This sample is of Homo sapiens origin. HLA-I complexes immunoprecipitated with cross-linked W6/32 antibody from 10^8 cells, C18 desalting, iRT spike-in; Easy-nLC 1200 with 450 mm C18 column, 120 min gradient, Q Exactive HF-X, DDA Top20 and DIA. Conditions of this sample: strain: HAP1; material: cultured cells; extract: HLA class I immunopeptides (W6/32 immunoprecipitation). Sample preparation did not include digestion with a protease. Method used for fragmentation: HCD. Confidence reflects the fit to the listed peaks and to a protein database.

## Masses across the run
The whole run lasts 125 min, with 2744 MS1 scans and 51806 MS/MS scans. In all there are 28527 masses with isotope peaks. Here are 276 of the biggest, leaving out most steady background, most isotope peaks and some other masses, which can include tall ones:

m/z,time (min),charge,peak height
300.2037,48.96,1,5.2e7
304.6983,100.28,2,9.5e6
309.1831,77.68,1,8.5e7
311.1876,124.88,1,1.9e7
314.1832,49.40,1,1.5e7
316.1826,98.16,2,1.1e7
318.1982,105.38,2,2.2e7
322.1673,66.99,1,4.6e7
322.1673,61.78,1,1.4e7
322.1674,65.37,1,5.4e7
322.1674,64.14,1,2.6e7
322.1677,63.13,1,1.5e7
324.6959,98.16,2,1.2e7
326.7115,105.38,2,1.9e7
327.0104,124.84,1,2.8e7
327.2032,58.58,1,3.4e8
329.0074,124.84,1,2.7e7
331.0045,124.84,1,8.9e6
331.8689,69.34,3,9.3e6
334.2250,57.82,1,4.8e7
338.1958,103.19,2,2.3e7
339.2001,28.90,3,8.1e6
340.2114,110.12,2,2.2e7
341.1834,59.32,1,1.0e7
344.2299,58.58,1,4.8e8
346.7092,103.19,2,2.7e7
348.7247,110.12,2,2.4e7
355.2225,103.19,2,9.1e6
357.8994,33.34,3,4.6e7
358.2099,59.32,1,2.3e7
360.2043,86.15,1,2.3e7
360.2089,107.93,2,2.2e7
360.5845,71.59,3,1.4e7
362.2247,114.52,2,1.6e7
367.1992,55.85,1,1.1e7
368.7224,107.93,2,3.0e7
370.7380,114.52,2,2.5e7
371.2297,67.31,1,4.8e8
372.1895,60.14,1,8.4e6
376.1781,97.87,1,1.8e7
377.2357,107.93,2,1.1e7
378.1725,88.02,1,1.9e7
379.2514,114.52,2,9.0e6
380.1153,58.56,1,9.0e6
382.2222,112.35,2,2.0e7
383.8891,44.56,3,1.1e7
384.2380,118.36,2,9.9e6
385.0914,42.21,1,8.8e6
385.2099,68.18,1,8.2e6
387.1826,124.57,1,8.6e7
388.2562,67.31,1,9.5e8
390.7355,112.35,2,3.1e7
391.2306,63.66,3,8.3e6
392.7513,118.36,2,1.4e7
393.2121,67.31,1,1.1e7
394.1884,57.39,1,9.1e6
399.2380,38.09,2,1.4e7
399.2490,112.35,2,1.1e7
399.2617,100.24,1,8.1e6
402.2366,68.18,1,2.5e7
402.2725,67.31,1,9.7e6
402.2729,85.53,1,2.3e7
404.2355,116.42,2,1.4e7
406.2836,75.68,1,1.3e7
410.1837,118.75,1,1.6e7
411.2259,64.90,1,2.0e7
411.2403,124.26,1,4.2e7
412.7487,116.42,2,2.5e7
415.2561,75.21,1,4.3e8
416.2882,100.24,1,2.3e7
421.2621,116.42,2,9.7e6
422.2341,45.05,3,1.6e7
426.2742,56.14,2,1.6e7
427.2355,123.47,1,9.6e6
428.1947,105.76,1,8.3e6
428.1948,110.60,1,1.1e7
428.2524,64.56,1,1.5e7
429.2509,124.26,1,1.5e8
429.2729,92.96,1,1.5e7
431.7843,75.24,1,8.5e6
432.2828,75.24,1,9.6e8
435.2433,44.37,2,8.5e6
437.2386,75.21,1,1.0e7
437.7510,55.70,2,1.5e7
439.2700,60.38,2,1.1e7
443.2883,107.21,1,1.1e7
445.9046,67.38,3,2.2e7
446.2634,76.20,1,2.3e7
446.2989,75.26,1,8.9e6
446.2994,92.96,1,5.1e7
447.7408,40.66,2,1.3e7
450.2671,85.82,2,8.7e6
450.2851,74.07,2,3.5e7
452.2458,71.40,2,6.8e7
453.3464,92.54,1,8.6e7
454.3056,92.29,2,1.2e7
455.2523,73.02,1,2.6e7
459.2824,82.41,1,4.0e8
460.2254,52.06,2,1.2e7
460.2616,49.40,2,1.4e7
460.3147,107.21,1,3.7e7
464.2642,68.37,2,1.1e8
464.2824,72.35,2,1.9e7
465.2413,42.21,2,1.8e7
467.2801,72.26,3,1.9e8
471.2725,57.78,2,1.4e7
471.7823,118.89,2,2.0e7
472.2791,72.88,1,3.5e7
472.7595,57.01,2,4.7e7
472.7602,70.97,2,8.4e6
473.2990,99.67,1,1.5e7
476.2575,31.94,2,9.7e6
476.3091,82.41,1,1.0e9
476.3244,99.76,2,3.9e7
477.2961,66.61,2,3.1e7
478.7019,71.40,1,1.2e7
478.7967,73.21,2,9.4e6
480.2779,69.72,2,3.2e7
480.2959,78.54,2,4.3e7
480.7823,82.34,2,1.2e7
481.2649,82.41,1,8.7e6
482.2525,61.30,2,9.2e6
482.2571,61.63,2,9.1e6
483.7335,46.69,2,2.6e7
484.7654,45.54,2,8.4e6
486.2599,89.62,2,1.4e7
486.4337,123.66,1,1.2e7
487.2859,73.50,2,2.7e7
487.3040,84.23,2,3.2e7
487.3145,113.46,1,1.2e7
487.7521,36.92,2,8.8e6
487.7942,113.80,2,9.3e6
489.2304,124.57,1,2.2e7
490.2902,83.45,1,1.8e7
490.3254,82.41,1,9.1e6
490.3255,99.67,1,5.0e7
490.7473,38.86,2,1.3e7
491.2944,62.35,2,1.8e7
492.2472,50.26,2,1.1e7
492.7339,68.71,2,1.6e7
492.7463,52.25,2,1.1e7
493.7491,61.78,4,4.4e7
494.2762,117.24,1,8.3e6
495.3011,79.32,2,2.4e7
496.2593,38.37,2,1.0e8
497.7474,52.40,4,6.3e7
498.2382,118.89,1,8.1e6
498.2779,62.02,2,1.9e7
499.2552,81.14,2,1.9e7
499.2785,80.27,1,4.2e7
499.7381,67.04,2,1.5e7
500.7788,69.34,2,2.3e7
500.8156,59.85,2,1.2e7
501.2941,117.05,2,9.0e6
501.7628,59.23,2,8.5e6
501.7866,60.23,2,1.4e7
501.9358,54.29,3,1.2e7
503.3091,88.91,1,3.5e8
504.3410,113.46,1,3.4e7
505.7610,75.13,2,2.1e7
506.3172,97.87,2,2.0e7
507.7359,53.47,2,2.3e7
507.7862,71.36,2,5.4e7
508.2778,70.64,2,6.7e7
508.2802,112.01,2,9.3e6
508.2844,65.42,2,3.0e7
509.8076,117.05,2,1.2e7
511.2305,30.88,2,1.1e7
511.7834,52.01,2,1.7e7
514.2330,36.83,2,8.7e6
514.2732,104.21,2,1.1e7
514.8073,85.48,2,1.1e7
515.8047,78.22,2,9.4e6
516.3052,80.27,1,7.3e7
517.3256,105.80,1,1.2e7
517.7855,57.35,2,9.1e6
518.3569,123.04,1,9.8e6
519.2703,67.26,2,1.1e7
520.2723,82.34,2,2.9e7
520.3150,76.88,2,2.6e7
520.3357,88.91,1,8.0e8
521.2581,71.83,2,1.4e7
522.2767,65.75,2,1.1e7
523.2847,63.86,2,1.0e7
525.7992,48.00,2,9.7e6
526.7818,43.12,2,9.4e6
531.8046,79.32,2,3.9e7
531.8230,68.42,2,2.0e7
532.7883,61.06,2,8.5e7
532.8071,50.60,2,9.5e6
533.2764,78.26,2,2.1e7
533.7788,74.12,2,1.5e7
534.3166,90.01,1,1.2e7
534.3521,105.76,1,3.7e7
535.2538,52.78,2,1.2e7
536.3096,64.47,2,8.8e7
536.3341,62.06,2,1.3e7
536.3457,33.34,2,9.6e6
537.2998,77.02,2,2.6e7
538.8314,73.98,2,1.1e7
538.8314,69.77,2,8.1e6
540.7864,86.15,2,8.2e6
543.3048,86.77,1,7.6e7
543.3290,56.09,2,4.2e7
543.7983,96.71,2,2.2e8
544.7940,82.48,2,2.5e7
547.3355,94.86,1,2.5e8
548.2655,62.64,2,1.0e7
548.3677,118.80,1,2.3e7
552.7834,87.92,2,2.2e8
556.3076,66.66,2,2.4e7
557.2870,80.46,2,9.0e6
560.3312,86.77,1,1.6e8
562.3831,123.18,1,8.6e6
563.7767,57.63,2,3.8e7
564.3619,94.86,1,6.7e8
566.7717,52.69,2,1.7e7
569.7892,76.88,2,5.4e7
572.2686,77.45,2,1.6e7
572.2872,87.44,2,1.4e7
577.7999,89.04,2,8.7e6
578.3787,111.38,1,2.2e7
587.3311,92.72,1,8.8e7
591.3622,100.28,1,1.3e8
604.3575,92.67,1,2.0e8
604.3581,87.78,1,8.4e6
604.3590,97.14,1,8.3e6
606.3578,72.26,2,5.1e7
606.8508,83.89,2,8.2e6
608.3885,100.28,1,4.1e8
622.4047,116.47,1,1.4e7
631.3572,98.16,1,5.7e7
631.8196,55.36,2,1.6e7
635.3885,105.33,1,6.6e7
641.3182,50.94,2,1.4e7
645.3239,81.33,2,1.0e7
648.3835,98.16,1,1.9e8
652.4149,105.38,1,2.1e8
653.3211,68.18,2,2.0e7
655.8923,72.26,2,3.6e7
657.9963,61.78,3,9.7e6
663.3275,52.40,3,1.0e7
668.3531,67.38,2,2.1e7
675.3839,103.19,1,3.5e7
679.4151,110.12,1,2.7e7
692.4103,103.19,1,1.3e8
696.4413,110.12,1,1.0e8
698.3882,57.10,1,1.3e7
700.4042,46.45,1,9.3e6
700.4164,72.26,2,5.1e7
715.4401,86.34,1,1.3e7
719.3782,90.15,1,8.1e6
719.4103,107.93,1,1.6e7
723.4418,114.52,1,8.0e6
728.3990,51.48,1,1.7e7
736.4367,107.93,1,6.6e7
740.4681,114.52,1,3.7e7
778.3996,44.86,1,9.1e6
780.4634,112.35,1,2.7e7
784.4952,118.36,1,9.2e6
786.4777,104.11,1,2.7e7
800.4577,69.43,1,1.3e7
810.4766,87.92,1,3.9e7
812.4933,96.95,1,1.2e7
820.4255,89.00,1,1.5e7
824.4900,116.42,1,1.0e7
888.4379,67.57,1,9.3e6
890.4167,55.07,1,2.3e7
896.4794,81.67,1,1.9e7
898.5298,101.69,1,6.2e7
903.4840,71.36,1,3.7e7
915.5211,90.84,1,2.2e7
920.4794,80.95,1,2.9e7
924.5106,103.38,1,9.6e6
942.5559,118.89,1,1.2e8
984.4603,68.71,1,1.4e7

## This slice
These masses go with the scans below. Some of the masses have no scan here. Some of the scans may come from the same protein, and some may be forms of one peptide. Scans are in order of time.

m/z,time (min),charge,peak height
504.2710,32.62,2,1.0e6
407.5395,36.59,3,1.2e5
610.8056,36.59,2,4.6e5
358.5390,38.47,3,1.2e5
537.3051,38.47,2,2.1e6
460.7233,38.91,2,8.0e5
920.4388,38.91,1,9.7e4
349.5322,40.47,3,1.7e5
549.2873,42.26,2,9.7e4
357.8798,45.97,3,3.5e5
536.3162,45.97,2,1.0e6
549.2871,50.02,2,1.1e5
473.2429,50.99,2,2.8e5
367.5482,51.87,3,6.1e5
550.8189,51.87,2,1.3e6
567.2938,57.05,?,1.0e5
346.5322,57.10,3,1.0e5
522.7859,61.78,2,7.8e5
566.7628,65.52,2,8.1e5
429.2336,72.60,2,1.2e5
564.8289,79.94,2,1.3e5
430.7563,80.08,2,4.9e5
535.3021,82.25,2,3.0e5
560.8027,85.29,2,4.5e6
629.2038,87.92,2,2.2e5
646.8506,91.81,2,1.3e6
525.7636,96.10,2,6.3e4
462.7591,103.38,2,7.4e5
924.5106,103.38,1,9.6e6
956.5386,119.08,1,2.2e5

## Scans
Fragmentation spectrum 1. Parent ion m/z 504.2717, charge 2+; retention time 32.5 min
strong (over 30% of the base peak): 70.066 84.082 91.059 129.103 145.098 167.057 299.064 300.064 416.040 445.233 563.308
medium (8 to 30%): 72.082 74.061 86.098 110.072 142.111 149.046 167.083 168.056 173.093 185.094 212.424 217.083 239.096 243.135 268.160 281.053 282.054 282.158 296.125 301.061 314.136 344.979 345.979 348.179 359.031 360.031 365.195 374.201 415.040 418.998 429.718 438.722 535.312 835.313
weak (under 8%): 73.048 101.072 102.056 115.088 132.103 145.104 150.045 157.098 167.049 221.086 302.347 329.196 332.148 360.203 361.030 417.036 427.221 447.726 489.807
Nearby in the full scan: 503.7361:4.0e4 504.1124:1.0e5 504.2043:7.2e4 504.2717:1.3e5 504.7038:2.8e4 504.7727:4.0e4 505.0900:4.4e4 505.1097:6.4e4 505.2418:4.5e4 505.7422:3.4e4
ID: unidentified

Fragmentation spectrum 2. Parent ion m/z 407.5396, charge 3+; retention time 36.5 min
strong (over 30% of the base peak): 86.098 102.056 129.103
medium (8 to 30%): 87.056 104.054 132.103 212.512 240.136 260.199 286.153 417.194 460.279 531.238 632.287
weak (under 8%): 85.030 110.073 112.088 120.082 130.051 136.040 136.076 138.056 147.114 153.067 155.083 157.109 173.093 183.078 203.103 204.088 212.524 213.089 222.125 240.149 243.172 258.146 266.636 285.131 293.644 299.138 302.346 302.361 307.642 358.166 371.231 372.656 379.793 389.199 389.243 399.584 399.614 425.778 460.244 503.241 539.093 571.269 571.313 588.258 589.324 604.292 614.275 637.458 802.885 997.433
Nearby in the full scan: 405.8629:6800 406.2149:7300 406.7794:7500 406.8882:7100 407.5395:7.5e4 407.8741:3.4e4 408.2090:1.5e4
ID: REMNTEAEKL [very high]
Source protein: Protein lin-9 homolog (LIN9, Q5TKA1)
Fragment ions: 132.103 y1 +L, 260.199 y2 +K, 389.243 y3 +E, 460.279 y4 +A, 589.324 y5 +E, 286.153 b2 +RE, 417.194 b3 +M, 531.238 b4 +N, 632.287 b5 +T, 243.172 y2-NH3, 371.231 y3-H2O, 571.313 y5-H2O, 614.275 b5-H2O, 307.642 b5-H2O^2+, 372.656 b6-NH3^2+, 389.199 a3, 503.241 a4, 604.292 a5, 86.098 imm L/I, 87.056 imm N, 102.056 imm E, 104.054 imm M, 112.088 imm R-NH3

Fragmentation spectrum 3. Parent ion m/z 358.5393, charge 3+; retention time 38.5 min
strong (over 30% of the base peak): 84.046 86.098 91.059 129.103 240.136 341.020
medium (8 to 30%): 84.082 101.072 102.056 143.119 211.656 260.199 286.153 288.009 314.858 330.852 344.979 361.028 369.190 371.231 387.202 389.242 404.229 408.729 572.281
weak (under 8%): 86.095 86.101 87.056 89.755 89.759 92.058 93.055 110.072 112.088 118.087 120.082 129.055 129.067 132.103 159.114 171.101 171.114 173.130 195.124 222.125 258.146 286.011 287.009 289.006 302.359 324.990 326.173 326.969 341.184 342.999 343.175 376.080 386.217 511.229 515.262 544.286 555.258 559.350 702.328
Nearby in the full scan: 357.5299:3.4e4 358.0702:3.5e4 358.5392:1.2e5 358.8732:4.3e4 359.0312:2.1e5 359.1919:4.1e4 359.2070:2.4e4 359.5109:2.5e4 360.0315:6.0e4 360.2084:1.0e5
ID: RETQGIEKL [very high]
Source protein: Catenin delta-1 (CTNND1, O60716)
Fragment ions: 132.103 y1 +L, 260.199 y2 +K, 389.242 y3 +E, 195.124 y3^2+, 559.350 y5 +GI, 286.153 b2 +RE, 387.202 b3 +T, 515.262 b4 +Q, 572.281 b5 +G, 371.231 y3-H2O, 386.217 y7-NH3^2+, 369.190 b3-H2O, 555.258 b5-NH3, 544.286 a5, 84.046 imm E-H2O, 84.082 imm K-NH3, 86.098 imm L/I, 101.072 imm Q, 102.056 imm E, 112.088 imm R-NH3

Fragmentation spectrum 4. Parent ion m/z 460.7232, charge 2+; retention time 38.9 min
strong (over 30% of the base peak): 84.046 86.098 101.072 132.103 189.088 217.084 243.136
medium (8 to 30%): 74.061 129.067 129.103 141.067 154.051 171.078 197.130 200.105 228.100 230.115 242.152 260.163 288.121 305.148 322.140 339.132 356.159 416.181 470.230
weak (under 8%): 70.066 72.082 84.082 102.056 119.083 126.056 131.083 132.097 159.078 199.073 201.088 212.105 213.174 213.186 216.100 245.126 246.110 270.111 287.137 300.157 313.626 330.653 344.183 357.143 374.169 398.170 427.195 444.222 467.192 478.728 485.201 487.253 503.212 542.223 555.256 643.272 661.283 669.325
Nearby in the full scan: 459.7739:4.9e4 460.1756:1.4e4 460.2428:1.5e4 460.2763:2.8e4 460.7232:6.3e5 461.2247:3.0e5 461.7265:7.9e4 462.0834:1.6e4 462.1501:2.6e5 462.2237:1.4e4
ID: SEAQSGTQL [very high]
Source protein: Cleavage and polyadenylation specificity factor subunit 1 (CPSF1, Q10570)
Fragment ions: 132.103 y1 +L, 260.163 y2 +Q, 217.084 b2 +SE, 288.121 b3 +A, 416.181 b4 +Q, 503.212 b5 +S, 661.283 b7 +GT, 242.152 y2-H2O, 243.136 y2-NH3, 344.183 y3-NH3, 487.253 y5-H2O, 199.073 b2-H2O, 270.111 b3-H2O, 398.170 b4-H2O, 485.201 b5-H2O, 542.223 b6-H2O, 643.272 b7-H2O, 189.088 a2, 131.083 int. GT-CO, 141.067 int. GT-H2O, 159.078 int. GT, 200.105 int. AQ, 201.088 int. EA, 212.105 int. TQ-H2O, 216.100 int. QS, 228.100 int. SGT-H2O, 230.115 int. TQ, 246.110 int. SGT, 287.137 int. AQS, 374.169 int. QSGT, 74.061 imm T, 84.046 imm E-H2O, 86.098 imm L/I, 101.072 imm Q, 102.056 imm E

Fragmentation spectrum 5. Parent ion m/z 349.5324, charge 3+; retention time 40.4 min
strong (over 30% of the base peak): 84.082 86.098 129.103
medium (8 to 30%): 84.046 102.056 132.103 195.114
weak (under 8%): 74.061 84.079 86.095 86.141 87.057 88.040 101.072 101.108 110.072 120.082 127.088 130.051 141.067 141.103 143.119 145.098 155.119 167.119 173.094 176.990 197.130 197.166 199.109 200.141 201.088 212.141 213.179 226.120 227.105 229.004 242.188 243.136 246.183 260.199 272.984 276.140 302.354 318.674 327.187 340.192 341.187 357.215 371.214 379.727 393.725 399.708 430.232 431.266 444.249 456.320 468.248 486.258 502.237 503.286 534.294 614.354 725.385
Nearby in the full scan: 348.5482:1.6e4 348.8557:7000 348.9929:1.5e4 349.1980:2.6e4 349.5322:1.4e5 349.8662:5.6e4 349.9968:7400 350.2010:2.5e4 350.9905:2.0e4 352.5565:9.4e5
ID: KIDEKTAEL [very high]
Source protein: Kinetochore protein Nuf2 (NUF2, Q9BZD4)
Fragment ions: 132.103 y1 +L, 242.188 b2 +KI, 357.215 b3 +D, 486.258 b4 +E, 614.354 b5 +K, 393.725 b7^2+ +TA, 243.136 y2-H2O, 340.192 b3-NH3, 468.248 b4-H2O, 101.108 a1, 430.232 int. EKTA, 74.061 imm T, 84.046 imm E-H2O, 84.082 imm K-NH3, 86.098 imm L/I, 88.040 imm D, 102.056 imm E

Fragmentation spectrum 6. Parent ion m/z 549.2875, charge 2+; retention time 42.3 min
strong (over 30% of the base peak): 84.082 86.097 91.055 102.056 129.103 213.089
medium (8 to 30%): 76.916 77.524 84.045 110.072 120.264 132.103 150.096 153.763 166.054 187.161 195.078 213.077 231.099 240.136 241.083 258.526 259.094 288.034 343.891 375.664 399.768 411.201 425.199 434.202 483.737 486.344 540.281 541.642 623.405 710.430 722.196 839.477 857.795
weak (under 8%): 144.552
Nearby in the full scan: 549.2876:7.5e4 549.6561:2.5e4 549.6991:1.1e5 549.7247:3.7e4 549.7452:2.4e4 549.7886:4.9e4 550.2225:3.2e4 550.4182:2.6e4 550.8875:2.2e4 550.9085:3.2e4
ID: EEESHRVVL [very high]
Source protein: LysM and putative peptidoglycan-binding domain-containing protein 4 (LYSMD4, Q5XG99)
Fragment ions: 132.103 y1 +L, 486.344 y4 +RVV, 623.405 y5 +H, 710.430 y6 +S, 839.477 y7 +E, 259.094 b2 +EE, 434.202 b7^2+, 483.737 b8^2+ +V, 241.083 b2-H2O, 375.664 b6-H2O^2+, 425.199 b7-H2O^2+, 102.056 a1, 231.099 a2, 540.281 p-H2O^2+, 84.045 imm E-H2O, 86.097 imm L/I, 110.072 imm H

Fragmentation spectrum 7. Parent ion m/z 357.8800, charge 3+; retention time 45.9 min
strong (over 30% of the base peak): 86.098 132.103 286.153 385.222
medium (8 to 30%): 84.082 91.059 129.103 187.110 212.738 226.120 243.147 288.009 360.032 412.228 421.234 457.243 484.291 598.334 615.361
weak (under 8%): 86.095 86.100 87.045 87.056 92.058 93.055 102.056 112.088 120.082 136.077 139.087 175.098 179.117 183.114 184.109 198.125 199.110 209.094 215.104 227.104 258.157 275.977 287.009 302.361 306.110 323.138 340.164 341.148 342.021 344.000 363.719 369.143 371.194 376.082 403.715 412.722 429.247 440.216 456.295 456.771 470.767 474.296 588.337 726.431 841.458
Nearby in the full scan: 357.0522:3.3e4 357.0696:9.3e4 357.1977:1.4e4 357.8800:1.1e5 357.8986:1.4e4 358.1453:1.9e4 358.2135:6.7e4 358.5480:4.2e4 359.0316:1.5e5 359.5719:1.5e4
ID: REVVNKDVL [very high]
Source protein: DNA replication licensing factor MCM7 (MCM7, P33993)
Fragment ions: 132.103 y1 +L, 474.296 y4 +KDV, 588.337 y5 +N, 286.153 b2 +RE, 385.222 b3 +V, 484.291 b4 +V, 598.334 b5 +N, 726.431 b6 +K, 363.719 b6^2+, 841.458 b7 +D, 421.234 b7^2+, 470.767 b8^2+ +V, 184.109 b3-H2O^2+, 412.228 b7-H2O^2+, 412.722 b7-NH3^2+, 258.157 a2, 456.295 a4, 187.110 int. DV-CO, 215.104 int. DV, 243.147 int. NK, 457.243 int. VNKD, 84.082 imm K-NH3, 86.098 imm L/I, 87.056 imm N, 102.056 imm E, 112.088 imm R-NH3

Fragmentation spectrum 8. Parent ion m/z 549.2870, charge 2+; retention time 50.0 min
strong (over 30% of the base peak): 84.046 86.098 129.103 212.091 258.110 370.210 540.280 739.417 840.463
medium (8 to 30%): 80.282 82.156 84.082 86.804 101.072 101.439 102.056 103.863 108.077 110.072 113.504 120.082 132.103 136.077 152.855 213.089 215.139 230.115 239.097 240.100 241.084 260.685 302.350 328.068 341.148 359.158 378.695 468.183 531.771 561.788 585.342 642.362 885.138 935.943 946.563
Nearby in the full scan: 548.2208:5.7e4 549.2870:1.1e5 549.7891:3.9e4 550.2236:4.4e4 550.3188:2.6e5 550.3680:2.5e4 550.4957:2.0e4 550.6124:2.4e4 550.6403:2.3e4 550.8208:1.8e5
ID: QETPGPREAL [very high]
Source protein: Zinc finger and SCAN domain-containing protein 31 (ZSCAN31, Q96LW9) (or a close relative)
Fragment ions: 132.103 y1 +L, 585.342 y5, 642.362 y6 +G, 739.417 y7 +P, 370.210 y7^2+, 840.463 y8 +T, 258.110 b2 +QE, 359.158 b3 +T, 240.100 b2-H2O, 241.084 b2-NH3, 341.148 b3-H2O, 101.072 a1, 230.115 a2, 540.280 p-H2O^2+, 84.046 imm E-H2O, 86.098 imm L/I, 102.056 imm E

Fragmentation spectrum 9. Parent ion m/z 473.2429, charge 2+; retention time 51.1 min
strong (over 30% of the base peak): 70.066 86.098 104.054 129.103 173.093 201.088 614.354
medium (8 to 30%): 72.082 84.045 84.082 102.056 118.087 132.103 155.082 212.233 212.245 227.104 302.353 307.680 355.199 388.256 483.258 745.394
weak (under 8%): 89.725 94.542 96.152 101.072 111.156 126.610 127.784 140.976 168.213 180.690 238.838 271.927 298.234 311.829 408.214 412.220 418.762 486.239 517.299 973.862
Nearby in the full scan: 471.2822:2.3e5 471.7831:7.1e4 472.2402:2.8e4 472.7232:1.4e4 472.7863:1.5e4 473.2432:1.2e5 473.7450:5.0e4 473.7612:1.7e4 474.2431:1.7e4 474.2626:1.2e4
ID: AEMPEKGAL [very high]
Source protein: Zinc finger protein 286A (ZNF286A, Q9HBT8)
Fragment ions: 132.103 y1 +L, 388.256 y4 +KGA, 517.299 y5 +E, 614.354 y6 +P, 307.680 y6^2+, 745.394 y7 +M, 201.088 b2 +AE, 173.093 a2, 227.104 int. PE, 355.199 int. PEK, 412.220 int. PEKG, 483.258 int. PEKGA, 486.239 int. MPEK, 70.066 imm P, 84.045 imm E-H2O, 84.082 imm K-NH3, 86.098 imm L/I, 102.056 imm E, 104.054 imm M

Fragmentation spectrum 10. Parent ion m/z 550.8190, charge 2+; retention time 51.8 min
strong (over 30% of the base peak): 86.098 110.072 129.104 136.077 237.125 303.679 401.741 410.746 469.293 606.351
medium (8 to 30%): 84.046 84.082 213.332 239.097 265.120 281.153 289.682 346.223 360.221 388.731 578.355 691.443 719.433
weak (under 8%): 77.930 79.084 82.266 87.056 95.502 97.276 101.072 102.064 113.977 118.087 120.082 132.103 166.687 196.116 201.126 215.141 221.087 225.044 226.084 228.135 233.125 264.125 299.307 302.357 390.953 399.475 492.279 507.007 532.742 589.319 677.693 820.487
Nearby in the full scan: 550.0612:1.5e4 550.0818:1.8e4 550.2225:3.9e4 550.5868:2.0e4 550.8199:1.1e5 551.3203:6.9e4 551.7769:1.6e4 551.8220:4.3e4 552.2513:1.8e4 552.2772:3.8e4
ID: RLAQHITYV [very high]
Source protein: DNA replication licensing factor MCM7 (MCM7, P33993)
Fragment ions: 118.087 y1 +V, 281.153 y2 +Y, 469.293 b4, 606.351 b5 +H, 303.679 b5^2+, 719.433 b6 +I, 360.221 b6^2+, 820.487 b7 +T, 410.746 b7^2+, 492.279 b8^2+ +Y, 589.319 b5-NH3, 401.741 b7-H2O^2+, 578.355 a5, 691.443 a6, 215.141 int. IT, 237.125 int. TY-CO, 265.120 int. TY, 84.046 imm Q-NH3, 86.098 imm L/I, 101.072 imm Q, 110.072 imm H, 136.077 imm Y

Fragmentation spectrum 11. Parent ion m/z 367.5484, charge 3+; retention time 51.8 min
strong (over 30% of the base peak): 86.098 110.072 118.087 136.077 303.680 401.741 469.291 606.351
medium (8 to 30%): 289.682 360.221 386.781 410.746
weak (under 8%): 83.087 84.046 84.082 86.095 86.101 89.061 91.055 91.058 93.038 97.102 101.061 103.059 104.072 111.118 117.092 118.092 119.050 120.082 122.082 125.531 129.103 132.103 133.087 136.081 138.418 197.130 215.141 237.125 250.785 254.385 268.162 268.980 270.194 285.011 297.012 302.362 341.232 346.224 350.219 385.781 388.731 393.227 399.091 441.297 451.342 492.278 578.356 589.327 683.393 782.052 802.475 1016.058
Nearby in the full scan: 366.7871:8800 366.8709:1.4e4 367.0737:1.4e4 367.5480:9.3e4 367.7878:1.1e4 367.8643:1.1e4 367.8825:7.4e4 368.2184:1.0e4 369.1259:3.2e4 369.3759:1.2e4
The same neutral mass as scan 10, at another charge and at about the same time. Recurring here: that scan's b4, b5, b5^2+, b6^2+, b7^2+, b8^2+ and y1.
ID: RLAQHITYV [very high]
Source protein: DNA replication licensing factor MCM7 (MCM7, P33993)
Fragment ions: 118.087 y1 +V, 270.194 b2 +RL, 341.232 b3 +A, 469.291 b4 +Q, 606.351 b5 +H, 303.680 b5^2+, 360.221 b6^2+ +I, 410.746 b7^2+ +T, 492.278 b8^2+ +Y, 589.327 b5-NH3, 802.475 b7-H2O, 401.741 b7-H2O^2+, 441.297 a4, 578.356 a5, 197.130 int. IT-H2O, 215.141 int. IT, 84.046 imm Q-NH3, 86.098 imm L/I, 110.072 imm H, 136.077 imm Y

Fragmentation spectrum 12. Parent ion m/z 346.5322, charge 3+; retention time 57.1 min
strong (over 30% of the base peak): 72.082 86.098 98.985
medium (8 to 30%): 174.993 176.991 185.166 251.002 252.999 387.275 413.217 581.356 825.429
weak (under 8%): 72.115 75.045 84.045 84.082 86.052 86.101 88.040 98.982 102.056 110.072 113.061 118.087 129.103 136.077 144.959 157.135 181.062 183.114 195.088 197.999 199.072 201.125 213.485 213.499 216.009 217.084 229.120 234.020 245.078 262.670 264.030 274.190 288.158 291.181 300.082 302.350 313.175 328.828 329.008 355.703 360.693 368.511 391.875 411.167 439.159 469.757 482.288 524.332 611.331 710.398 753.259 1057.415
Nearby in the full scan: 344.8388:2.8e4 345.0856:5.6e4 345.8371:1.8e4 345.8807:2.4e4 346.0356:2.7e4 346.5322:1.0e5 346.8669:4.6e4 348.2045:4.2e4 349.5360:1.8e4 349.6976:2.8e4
ID: VLDELGRHV [high]
Source protein: Cathepsin F (CTSF, Q9UBX1)
Fragment ions: 118.087 y1 +V, 581.356 y5, 291.181 y5^2+, 710.398 y6 +E, 355.703 y6^2+, 825.429 y7 +D, 413.217 y7^2+, 469.757 y8^2+ +L, 185.166 a2, 201.125 int. LD-CO, 217.084 int. DE-CO, 229.120 int. LD, 245.078 int. DE, 72.082 imm V, 84.045 imm E-H2O, 86.098 imm L/I, 88.040 imm D, 102.056 imm E, 110.072 imm H

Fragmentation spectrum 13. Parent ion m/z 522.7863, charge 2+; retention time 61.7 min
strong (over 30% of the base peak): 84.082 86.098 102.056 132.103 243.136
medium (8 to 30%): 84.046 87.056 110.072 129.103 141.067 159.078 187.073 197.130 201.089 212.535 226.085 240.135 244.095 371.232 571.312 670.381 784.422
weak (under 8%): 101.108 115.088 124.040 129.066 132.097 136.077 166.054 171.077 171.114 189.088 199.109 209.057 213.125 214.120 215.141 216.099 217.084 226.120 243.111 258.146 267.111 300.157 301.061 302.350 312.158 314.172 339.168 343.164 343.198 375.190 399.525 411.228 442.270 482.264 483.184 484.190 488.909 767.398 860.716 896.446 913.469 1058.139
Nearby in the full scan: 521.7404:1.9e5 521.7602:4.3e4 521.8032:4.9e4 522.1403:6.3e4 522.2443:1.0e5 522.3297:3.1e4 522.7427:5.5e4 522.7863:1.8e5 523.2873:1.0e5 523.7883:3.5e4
ID: KEIAEVNEI [very high]
Source protein: Kinetochore-associated protein 1 (KNTC1, P50748)
Fragment ions: 132.103 y1 +I, 375.190 y3 +NE, 258.146 b2 +KE, 371.232 b3 +I, 442.270 b4 +A, 571.312 b5 +E, 670.381 b6 +V, 784.422 b7 +N, 913.469 b8 +E, 243.136 y2-H2O, 240.135 b2-H2O, 213.125 b4-NH3^2+, 767.398 b7-NH3, 896.446 b8-NH3, 101.108 a1, 201.089 int. AE, 214.120 int. VN, 216.099 int. NE-CO, 226.085 int. NE-H2O, 244.095 int. NE, 300.157 int. AEV, 314.172 int. EIA, 343.164 int. EVN, 84.046 imm E-H2O, 84.082 imm K-NH3, 86.098 imm L/I, 87.056 imm N, 102.056 imm E

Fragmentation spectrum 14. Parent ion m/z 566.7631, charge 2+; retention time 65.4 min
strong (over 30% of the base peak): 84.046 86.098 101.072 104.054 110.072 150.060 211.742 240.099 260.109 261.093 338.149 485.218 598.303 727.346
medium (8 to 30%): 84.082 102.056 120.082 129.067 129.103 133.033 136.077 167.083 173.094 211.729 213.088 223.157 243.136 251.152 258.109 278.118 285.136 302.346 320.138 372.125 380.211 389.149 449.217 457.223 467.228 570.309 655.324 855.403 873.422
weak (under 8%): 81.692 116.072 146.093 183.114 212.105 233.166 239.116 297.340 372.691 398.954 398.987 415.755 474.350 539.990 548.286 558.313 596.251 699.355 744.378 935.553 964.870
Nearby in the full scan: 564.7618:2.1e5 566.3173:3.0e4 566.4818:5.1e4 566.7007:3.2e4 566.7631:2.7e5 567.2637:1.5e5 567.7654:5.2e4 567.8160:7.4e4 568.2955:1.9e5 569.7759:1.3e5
ID: AEHFLEQQM [very high]
Source protein: T-complex protein 1 subunit gamma (CCT3, P49368)
Fragment ions: 150.060 y1 +M, 278.118 y2 +Q, 338.149 b3 +AEH, 485.218 b4 +F, 598.303 b5 +L, 727.346 b6 +E, 855.403 b7 +Q, 260.109 y2-H2O, 261.093 y2-NH3, 389.149 y3-NH3, 320.138 b3-H2O, 173.094 a2, 457.223 a4, 570.309 a5, 699.355 a6, 240.099 int. EQ-H2O, 243.136 int. LE, 258.109 int. EQ, 285.136 int. HF, 84.046 imm E-H2O, 86.098 imm L/I, 101.072 imm Q, 102.056 imm E, 104.054 imm M, 110.072 imm H, 120.082 imm F

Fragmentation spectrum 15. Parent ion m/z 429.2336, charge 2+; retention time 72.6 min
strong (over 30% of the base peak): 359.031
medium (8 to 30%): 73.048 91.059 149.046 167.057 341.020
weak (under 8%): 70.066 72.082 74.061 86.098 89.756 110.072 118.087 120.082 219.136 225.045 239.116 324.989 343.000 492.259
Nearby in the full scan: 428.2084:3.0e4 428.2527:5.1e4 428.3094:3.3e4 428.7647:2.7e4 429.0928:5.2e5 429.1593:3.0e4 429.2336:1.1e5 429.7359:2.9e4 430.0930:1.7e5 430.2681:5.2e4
ID: HTGPVFTV [moderate]
Source protein: POC1 centriolar protein homolog B (POC1B, Q8TC44), if the peptide is right
Fragment ions: 118.087 y1 +V, 219.136 y2 +T, 239.116 b2 +HT, 492.259 b5 +GPV, 70.066 imm P, 72.082 imm V, 74.061 imm T, 110.072 imm H, 120.082 imm F

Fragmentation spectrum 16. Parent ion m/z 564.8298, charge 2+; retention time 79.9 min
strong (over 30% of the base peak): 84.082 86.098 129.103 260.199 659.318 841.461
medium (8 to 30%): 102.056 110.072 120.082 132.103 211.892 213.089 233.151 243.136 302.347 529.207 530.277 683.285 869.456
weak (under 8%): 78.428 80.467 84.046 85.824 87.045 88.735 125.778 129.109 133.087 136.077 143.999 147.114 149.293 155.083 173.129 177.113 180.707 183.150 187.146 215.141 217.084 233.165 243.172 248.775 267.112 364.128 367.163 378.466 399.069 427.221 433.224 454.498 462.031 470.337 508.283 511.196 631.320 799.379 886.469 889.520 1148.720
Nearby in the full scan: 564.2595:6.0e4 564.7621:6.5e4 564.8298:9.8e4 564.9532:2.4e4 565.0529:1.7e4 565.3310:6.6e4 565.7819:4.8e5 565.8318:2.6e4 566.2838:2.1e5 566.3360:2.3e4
ID: no peptide assigned

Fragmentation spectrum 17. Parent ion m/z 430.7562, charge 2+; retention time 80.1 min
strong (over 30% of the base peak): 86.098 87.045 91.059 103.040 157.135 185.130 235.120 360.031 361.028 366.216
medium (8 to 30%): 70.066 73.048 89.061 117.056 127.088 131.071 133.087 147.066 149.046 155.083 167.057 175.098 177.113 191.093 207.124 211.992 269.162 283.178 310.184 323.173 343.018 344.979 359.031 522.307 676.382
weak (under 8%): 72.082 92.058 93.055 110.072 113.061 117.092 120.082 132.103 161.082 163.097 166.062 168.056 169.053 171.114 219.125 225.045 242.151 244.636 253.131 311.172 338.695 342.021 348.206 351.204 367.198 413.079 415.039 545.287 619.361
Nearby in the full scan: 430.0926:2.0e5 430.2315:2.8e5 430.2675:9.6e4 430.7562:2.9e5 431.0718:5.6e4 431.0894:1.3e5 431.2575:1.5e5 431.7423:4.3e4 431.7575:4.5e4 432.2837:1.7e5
ID: ALGPGVPHI [very high]
Source protein: DNA-directed RNA polymerase I subunit RPA49 (POLR1E, Q9GZS1)
Fragment ions: 132.103 y1 +I, 269.162 y2 +H, 366.216 y3 +P, 522.307 y5 +GV, 619.361 y6 +P, 310.184 y6^2+, 676.382 y7 +G, 338.695 y7^2+, 185.130 b2 +AL, 242.151 b3 +G, 348.206 y3-H2O, 157.135 a2, 311.172 int. GPGV, 351.204 int. PGVP, 70.066 imm P, 72.082 imm V, 86.098 imm L/I, 110.072 imm H

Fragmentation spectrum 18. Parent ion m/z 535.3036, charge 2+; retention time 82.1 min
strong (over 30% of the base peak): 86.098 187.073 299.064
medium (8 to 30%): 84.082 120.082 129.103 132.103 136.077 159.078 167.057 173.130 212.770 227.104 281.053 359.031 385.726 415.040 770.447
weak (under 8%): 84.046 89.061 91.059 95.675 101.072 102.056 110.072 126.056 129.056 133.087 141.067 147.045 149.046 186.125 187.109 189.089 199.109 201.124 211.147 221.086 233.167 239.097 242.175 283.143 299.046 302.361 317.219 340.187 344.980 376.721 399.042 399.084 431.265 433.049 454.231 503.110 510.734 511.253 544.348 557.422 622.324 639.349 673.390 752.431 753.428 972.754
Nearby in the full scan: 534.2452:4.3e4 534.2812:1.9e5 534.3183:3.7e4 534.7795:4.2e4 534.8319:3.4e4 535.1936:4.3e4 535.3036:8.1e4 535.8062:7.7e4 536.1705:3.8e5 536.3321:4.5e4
ID: GELPEINGKL [very high]
Source protein: Alpha-globin transcription factor CP2 (TFCP2, Q12800)
Fragment ions: 132.103 y1 +L, 317.219 y3 +GK, 431.265 y4 +N, 544.348 y5 +I, 673.390 y6 +E, 770.447 y7 +P, 385.726 y7^2+, 187.073 b2 +GE, 752.431 y7-H2O, 753.428 y7-NH3, 376.721 y7-H2O^2+, 159.078 a2, 186.125 int. GK, 199.109 int. PE-CO, 211.147 int. LP, 227.104 int. PE, 340.187 int. ELP, 454.231 int. PEIN, 511.253 int. PEING, 639.349 int. PEINGK, 84.046 imm E-H2O, 84.082 imm K-NH3, 86.098 imm L/I, 102.056 imm E

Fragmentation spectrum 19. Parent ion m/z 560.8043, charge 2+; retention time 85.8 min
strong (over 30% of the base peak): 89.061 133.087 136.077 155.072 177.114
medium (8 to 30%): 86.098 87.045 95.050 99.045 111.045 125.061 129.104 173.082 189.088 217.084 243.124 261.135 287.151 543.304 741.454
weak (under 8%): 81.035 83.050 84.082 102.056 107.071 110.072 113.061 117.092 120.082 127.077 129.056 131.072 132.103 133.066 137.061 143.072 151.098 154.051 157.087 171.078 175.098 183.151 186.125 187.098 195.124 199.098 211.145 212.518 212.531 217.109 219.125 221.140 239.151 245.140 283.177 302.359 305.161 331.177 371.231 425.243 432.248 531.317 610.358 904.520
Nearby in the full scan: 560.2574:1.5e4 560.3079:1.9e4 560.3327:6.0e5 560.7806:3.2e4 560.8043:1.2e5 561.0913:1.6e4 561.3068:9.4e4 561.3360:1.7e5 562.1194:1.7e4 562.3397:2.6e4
ID: SEYPIVDGKL [very high]
Source protein: Hydroxymethylglutaryl-CoA synthase, cytoplasmic (HMGCS1, Q01581) (or a close relative)
Fragment ions: 132.103 y1 +L, 432.248 y4 +DGK, 531.317 y5 +V, 741.454 y7 +PI, 371.231 y7^2+, 904.520 y8 +Y, 217.084 b2 +SE, 189.088 a2, 84.082 imm K-NH3, 86.098 imm L/I, 102.056 imm E, 136.077 imm Y

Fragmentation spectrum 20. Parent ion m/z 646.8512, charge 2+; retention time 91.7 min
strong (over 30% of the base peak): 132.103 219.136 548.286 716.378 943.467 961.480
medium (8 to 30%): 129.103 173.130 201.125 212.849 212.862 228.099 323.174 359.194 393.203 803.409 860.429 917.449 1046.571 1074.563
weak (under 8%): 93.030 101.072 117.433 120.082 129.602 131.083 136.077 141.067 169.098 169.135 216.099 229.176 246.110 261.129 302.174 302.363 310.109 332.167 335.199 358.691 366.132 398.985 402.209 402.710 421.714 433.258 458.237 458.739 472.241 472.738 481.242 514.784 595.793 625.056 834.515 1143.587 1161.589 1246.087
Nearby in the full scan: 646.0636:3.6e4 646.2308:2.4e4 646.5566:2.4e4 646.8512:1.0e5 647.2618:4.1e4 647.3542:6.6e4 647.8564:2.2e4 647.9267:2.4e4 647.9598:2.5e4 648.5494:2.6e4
ID: RLYDPASGTISL [very high]
Source protein: ATP-binding cassette sub-family B member 10, mitochondrial (ABCB10, Q9NRK6)
Fragment ions: 132.103 y1 +L, 219.136 y2 +S, 433.258 b3 +RLY, 548.286 b4 +D, 716.378 b6 +PA, 358.691 b6^2+, 803.409 b7 +S, 402.209 b7^2+, 860.429 b8 +G, 961.480 b9 +T, 481.242 b9^2+, 1074.563 b10 +I, 1161.589 b11 +S, 201.125 y2-H2O, 393.203 b7-H2O^2+, 421.714 b8-H2O^2+, 943.467 b9-H2O, 472.241 b9-H2O^2+, 1143.587 b11-H2O, 1046.571 a10, 169.098 int. PA, 216.099 int. ASG, 228.099 int. SGT-H2O, 246.110 int. SGT, 302.174 int. TIS, 359.194 int. SGTI, 136.077 imm Y

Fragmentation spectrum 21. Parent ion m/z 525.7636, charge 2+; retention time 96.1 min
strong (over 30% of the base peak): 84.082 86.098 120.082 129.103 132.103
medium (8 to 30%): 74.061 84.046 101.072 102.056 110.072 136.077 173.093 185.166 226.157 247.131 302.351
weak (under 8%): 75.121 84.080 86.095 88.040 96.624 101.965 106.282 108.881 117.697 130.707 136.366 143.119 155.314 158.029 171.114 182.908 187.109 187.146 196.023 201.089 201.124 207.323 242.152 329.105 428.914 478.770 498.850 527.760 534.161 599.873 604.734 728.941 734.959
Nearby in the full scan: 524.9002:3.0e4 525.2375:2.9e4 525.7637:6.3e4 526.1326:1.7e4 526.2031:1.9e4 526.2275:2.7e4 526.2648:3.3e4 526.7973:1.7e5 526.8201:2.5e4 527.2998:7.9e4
ID: unknown

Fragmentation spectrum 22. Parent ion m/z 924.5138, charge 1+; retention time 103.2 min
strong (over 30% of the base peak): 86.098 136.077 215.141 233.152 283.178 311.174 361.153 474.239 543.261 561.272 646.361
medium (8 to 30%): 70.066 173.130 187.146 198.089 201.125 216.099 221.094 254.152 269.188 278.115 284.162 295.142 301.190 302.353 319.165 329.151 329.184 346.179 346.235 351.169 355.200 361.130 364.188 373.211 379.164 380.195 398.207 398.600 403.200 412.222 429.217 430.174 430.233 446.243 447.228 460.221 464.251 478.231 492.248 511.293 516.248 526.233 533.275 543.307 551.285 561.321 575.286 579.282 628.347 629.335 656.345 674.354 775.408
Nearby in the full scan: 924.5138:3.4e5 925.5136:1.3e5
ID: SLYGGTITI [high]
Source protein: E3 ubiquitin-protein ligase BRE1A (RNF20, Q5VTR2)
Fragment ions: 233.152 y2 +TI, 346.235 y3 +I, 561.321 y6 +GGT, 201.125 b2 +SL, 364.188 b3 +Y, 478.231 b5 +GG, 579.282 b6 +T, 215.141 y2-H2O, 543.307 y6-H2O, 403.200 b4-H2O, 460.221 b5-H2O, 561.272 b6-H2O, 674.354 b7-H2O, 775.408 b8-H2O, 173.130 a2, 551.285 a6, 198.089 int. GGT-H2O, 216.099 int. GGT, 278.115 int. YGG, 329.184 int. GGTI, 373.211 int. GTIT, 379.164 int. YGGT, 86.098 imm L/I, 136.077 imm Y

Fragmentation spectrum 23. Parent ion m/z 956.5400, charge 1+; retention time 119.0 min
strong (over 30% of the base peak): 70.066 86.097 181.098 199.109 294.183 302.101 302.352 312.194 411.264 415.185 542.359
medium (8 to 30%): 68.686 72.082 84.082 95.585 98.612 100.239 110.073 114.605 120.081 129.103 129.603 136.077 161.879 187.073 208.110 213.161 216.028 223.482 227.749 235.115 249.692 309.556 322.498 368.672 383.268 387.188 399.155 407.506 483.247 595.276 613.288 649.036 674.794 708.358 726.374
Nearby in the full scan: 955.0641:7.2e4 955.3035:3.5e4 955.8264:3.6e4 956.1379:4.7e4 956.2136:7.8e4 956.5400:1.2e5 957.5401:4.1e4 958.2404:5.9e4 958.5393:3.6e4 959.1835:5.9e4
ID: GEDLPTIVI [very high]
Source protein: BOS complex subunit NCLN (NCLN, Q969V3)
Fragment ions: 542.359 y5, 187.073 b2 +GE, 302.101 b3 +D, 415.185 b4 +L, 613.288 b6 +PT, 726.374 b7 +I, 213.161 y2-H2O, 595.276 b6-H2O, 708.358 b7-H2O, 387.188 a4, 294.183 int. LPT-H2O, 312.194 int. LPT, 411.264 int. PTIV, 70.066 imm P, 72.082 imm V, 86.097 imm L/I

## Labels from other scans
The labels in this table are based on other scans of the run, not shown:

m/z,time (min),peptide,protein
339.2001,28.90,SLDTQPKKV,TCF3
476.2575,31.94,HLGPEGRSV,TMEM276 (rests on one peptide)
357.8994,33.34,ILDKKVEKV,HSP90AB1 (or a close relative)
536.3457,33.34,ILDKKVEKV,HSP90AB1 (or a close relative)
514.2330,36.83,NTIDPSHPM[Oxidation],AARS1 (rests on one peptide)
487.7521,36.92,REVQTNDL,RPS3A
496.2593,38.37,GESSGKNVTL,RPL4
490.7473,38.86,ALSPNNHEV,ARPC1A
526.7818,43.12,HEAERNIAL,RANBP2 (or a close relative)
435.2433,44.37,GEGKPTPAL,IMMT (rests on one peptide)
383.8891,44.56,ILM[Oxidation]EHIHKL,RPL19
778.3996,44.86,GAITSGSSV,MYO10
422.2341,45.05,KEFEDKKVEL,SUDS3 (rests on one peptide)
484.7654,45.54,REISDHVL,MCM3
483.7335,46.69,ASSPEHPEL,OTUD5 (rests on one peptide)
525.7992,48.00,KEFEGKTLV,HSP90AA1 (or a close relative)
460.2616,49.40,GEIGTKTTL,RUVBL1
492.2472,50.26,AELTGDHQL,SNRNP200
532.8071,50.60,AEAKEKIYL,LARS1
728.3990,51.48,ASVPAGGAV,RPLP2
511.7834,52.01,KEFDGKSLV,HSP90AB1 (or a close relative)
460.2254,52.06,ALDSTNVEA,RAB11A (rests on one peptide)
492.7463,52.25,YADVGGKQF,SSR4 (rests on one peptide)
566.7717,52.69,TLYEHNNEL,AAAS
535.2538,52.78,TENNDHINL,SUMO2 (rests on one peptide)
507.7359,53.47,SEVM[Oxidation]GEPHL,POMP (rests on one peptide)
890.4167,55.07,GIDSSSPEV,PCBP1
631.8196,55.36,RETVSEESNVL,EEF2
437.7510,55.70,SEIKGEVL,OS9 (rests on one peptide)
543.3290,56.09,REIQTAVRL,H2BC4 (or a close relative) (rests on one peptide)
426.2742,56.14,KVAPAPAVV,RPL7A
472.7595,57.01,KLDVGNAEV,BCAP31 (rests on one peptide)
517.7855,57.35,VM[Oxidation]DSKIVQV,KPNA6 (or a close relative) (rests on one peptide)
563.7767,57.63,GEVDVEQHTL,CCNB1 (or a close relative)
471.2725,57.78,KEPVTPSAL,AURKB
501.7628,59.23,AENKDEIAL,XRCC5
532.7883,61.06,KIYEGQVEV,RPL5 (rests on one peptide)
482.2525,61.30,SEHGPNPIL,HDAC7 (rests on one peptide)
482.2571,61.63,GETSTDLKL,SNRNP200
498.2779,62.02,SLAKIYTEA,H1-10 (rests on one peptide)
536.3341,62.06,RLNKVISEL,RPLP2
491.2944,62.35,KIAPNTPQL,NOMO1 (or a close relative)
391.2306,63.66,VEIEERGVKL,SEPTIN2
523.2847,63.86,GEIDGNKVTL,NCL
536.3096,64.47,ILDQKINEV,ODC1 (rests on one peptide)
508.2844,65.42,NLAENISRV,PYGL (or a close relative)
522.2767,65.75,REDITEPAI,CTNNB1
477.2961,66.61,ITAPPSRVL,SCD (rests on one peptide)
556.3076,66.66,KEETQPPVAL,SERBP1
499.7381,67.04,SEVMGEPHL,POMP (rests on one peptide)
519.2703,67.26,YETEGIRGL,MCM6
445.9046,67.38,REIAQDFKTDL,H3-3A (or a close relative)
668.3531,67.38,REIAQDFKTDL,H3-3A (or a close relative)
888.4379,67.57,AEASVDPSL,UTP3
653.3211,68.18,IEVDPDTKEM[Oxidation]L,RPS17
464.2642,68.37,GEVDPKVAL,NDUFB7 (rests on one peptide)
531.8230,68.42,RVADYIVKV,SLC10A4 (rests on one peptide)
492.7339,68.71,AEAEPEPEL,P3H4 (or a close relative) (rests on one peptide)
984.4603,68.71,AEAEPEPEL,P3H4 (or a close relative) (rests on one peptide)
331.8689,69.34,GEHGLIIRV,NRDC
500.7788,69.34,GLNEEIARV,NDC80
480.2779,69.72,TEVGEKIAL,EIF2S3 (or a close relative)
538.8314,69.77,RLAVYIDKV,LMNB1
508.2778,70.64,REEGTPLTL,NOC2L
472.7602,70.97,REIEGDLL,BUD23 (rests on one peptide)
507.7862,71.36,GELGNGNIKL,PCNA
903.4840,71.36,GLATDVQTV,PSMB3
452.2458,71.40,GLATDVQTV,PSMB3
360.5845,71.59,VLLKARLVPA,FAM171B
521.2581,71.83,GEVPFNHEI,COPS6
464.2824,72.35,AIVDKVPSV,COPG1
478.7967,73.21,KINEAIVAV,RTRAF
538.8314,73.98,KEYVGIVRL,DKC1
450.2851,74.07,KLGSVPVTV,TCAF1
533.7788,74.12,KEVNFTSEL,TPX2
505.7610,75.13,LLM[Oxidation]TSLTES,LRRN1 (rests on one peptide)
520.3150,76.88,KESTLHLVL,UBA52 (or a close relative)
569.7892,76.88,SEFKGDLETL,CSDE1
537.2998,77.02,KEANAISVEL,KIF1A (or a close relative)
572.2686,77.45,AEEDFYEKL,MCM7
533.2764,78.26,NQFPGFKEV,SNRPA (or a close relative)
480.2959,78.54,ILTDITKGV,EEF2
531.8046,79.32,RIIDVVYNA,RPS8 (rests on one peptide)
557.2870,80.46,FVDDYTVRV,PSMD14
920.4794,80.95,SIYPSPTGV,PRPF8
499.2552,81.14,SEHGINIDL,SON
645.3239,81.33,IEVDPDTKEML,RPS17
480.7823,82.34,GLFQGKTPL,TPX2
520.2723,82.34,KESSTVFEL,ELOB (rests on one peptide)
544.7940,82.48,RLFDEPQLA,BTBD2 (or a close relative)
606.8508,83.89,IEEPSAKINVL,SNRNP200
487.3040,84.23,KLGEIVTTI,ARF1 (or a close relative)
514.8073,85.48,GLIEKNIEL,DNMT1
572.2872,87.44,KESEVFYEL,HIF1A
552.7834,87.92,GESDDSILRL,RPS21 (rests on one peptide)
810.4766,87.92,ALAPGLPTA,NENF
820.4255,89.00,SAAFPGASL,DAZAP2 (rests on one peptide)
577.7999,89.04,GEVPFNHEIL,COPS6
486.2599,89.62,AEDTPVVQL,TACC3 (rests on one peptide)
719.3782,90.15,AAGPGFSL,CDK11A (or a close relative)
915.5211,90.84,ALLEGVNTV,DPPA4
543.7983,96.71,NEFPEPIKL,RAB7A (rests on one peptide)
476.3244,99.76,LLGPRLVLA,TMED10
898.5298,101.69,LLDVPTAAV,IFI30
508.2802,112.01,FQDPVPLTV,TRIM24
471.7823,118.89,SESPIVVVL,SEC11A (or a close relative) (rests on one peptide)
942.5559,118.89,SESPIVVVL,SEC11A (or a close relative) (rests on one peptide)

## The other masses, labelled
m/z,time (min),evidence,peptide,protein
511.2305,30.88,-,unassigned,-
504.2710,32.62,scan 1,unassigned,-
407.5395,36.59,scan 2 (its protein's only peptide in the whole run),REMNTEAEKL,LIN9 (rests on one peptide)
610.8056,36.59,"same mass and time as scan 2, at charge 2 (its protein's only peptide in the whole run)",REMNTEAEKL,LIN9 (rests on one peptide)
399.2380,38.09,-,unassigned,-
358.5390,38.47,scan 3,RETQGIEKL,CTNND1
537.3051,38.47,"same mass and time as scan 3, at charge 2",RETQGIEKL,CTNND1
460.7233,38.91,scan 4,SEAQSGTQL,CPSF1
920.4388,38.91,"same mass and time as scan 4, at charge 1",SEAQSGTQL,CPSF1
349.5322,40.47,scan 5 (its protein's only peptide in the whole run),KIDEKTAEL,NUF2 (rests on one peptide)
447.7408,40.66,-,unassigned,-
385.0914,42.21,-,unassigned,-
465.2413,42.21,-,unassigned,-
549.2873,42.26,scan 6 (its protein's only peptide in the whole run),EEESHRVVL,LYSMD4 (rests on one peptide)
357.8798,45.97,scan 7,REVVNKDVL,MCM7
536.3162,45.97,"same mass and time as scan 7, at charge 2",REVVNKDVL,MCM7
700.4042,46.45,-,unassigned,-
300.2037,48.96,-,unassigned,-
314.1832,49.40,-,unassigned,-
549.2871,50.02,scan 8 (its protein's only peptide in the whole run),QETPGPREAL,ZSCAN31 (or a close relative) (rests on one peptide)
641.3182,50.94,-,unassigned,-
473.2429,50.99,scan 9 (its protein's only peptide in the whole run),AEMPEKGAL,ZNF286A (rests on one peptide)
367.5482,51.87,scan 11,RLAQHITYV,MCM7
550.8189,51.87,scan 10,RLAQHITYV,MCM7
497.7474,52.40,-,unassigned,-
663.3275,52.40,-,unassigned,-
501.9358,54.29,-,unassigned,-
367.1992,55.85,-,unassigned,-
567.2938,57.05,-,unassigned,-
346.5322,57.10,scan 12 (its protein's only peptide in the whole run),VLDELGRHV,CTSF (rests on one peptide)
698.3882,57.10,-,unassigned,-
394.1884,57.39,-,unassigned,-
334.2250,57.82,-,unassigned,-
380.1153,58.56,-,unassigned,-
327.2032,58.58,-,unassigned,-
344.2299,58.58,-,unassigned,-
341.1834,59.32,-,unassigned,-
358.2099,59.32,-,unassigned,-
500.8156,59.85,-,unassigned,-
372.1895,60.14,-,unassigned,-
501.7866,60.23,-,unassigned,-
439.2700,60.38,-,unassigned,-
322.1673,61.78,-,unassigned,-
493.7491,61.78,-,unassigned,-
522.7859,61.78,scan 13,KEIAEVNEI,KNTC1
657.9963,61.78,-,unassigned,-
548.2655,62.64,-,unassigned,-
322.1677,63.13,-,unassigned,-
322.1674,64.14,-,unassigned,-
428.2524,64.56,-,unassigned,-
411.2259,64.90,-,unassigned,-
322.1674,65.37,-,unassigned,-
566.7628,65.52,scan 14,AEHFLEQQM,CCT3
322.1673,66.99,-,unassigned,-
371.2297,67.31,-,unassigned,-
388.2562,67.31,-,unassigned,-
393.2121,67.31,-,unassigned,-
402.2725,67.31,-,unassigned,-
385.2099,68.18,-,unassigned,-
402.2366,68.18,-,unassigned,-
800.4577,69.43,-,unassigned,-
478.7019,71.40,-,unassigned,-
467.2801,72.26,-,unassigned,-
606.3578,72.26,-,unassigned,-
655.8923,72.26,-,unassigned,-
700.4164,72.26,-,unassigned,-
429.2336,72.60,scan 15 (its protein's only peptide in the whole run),HTGPVFTV (uncertain),"POC1B, if the peptide is right (rests on one peptide)"
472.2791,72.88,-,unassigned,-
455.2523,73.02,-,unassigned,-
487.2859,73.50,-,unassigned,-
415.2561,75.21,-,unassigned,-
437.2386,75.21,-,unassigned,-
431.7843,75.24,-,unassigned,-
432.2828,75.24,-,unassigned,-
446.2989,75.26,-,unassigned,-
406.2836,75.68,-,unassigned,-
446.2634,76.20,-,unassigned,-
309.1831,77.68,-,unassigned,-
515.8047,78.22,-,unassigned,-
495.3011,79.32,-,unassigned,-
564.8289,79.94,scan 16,unassigned,-
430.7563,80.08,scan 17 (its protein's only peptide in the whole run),ALGPGVPHI,POLR1E (rests on one peptide)
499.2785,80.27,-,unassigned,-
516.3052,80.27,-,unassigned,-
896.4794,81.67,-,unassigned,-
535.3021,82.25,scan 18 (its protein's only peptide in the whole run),GELPEINGKL,TFCP2 (rests on one peptide)
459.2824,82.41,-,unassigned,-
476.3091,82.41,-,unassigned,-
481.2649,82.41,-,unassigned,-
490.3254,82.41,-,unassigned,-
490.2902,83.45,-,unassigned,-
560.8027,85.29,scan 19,SEYPIVDGKL,HMGCS1 (or a close relative)
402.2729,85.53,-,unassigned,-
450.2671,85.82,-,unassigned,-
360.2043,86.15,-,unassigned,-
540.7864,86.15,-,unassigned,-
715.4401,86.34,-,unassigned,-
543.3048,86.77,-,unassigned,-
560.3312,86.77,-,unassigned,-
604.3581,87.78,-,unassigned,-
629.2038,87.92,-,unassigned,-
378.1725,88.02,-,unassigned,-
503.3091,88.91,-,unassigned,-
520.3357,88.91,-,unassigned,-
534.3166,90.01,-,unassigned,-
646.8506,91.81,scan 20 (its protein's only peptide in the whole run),RLYDPASGTISL,ABCB10 (rests on one peptide)
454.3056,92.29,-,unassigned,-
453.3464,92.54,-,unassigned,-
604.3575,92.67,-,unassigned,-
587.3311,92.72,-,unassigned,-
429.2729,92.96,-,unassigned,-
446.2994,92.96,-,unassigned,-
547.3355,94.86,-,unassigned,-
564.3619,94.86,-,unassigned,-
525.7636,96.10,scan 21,unassigned,-
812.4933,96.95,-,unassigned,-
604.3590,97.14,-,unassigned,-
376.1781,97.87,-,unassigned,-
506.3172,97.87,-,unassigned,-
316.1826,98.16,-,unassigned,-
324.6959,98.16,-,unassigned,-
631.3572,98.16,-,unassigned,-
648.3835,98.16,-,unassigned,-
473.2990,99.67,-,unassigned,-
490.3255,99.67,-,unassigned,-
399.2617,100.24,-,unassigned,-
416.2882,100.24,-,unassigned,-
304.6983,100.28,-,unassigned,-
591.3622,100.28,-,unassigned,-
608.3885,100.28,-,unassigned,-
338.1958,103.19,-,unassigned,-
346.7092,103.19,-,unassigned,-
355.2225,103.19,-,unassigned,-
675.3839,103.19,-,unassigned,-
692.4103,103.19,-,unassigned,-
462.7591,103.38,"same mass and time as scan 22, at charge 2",SLYGGTITI,RNF20
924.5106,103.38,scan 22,SLYGGTITI,RNF20
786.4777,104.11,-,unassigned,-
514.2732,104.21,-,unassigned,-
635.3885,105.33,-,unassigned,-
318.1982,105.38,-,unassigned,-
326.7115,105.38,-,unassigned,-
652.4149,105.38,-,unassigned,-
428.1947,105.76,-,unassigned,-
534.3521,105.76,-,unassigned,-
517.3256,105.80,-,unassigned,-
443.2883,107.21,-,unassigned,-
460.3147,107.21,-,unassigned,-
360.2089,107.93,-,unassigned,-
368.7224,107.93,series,"likely a PEG-type polymer or detergent, in a series with steps of C2H4O",-
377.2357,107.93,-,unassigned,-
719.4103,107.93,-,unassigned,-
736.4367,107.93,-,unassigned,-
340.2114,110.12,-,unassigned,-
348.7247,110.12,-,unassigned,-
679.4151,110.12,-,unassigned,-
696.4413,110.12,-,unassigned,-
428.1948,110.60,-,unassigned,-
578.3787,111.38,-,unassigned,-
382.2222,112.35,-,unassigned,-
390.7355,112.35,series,"likely a PEG-type polymer or detergent, in a series with steps of C2H4O",-
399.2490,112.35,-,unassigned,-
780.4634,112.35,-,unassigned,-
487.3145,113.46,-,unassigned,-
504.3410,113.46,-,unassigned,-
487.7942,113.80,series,"likely a PEG-type polymer or detergent, in a series with steps of C2H4O",-
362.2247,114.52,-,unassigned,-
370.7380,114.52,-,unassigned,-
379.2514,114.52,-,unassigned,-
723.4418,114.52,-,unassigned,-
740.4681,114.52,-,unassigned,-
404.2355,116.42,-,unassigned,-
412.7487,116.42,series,"likely a PEG-type polymer or detergent, in a series with steps of C2H4O",-
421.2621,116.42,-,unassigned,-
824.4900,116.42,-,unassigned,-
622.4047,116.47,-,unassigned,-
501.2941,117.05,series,"likely a PEG-type polymer or detergent, in a series with steps of C2H4O",-
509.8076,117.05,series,"likely a PEG-type polymer or detergent, in a series with steps of C2H4O",-
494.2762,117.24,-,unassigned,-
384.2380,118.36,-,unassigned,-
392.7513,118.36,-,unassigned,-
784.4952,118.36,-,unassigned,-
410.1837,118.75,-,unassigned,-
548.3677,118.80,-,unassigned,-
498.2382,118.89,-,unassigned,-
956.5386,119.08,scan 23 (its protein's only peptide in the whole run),GEDLPTIVI,NCLN (rests on one peptide)
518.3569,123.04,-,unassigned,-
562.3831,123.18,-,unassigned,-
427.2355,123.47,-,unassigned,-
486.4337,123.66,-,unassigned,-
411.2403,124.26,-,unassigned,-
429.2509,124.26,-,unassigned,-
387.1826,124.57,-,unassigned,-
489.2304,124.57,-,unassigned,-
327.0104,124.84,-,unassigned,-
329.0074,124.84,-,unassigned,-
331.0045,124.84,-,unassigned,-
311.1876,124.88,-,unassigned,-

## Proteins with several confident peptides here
- Scans 7, 10 and 11: 2 peptides of DNA replication licensing factor MCM7 (MCM7, P33993). These scans cover residues 91-99 and 532-540 of its 719 residues.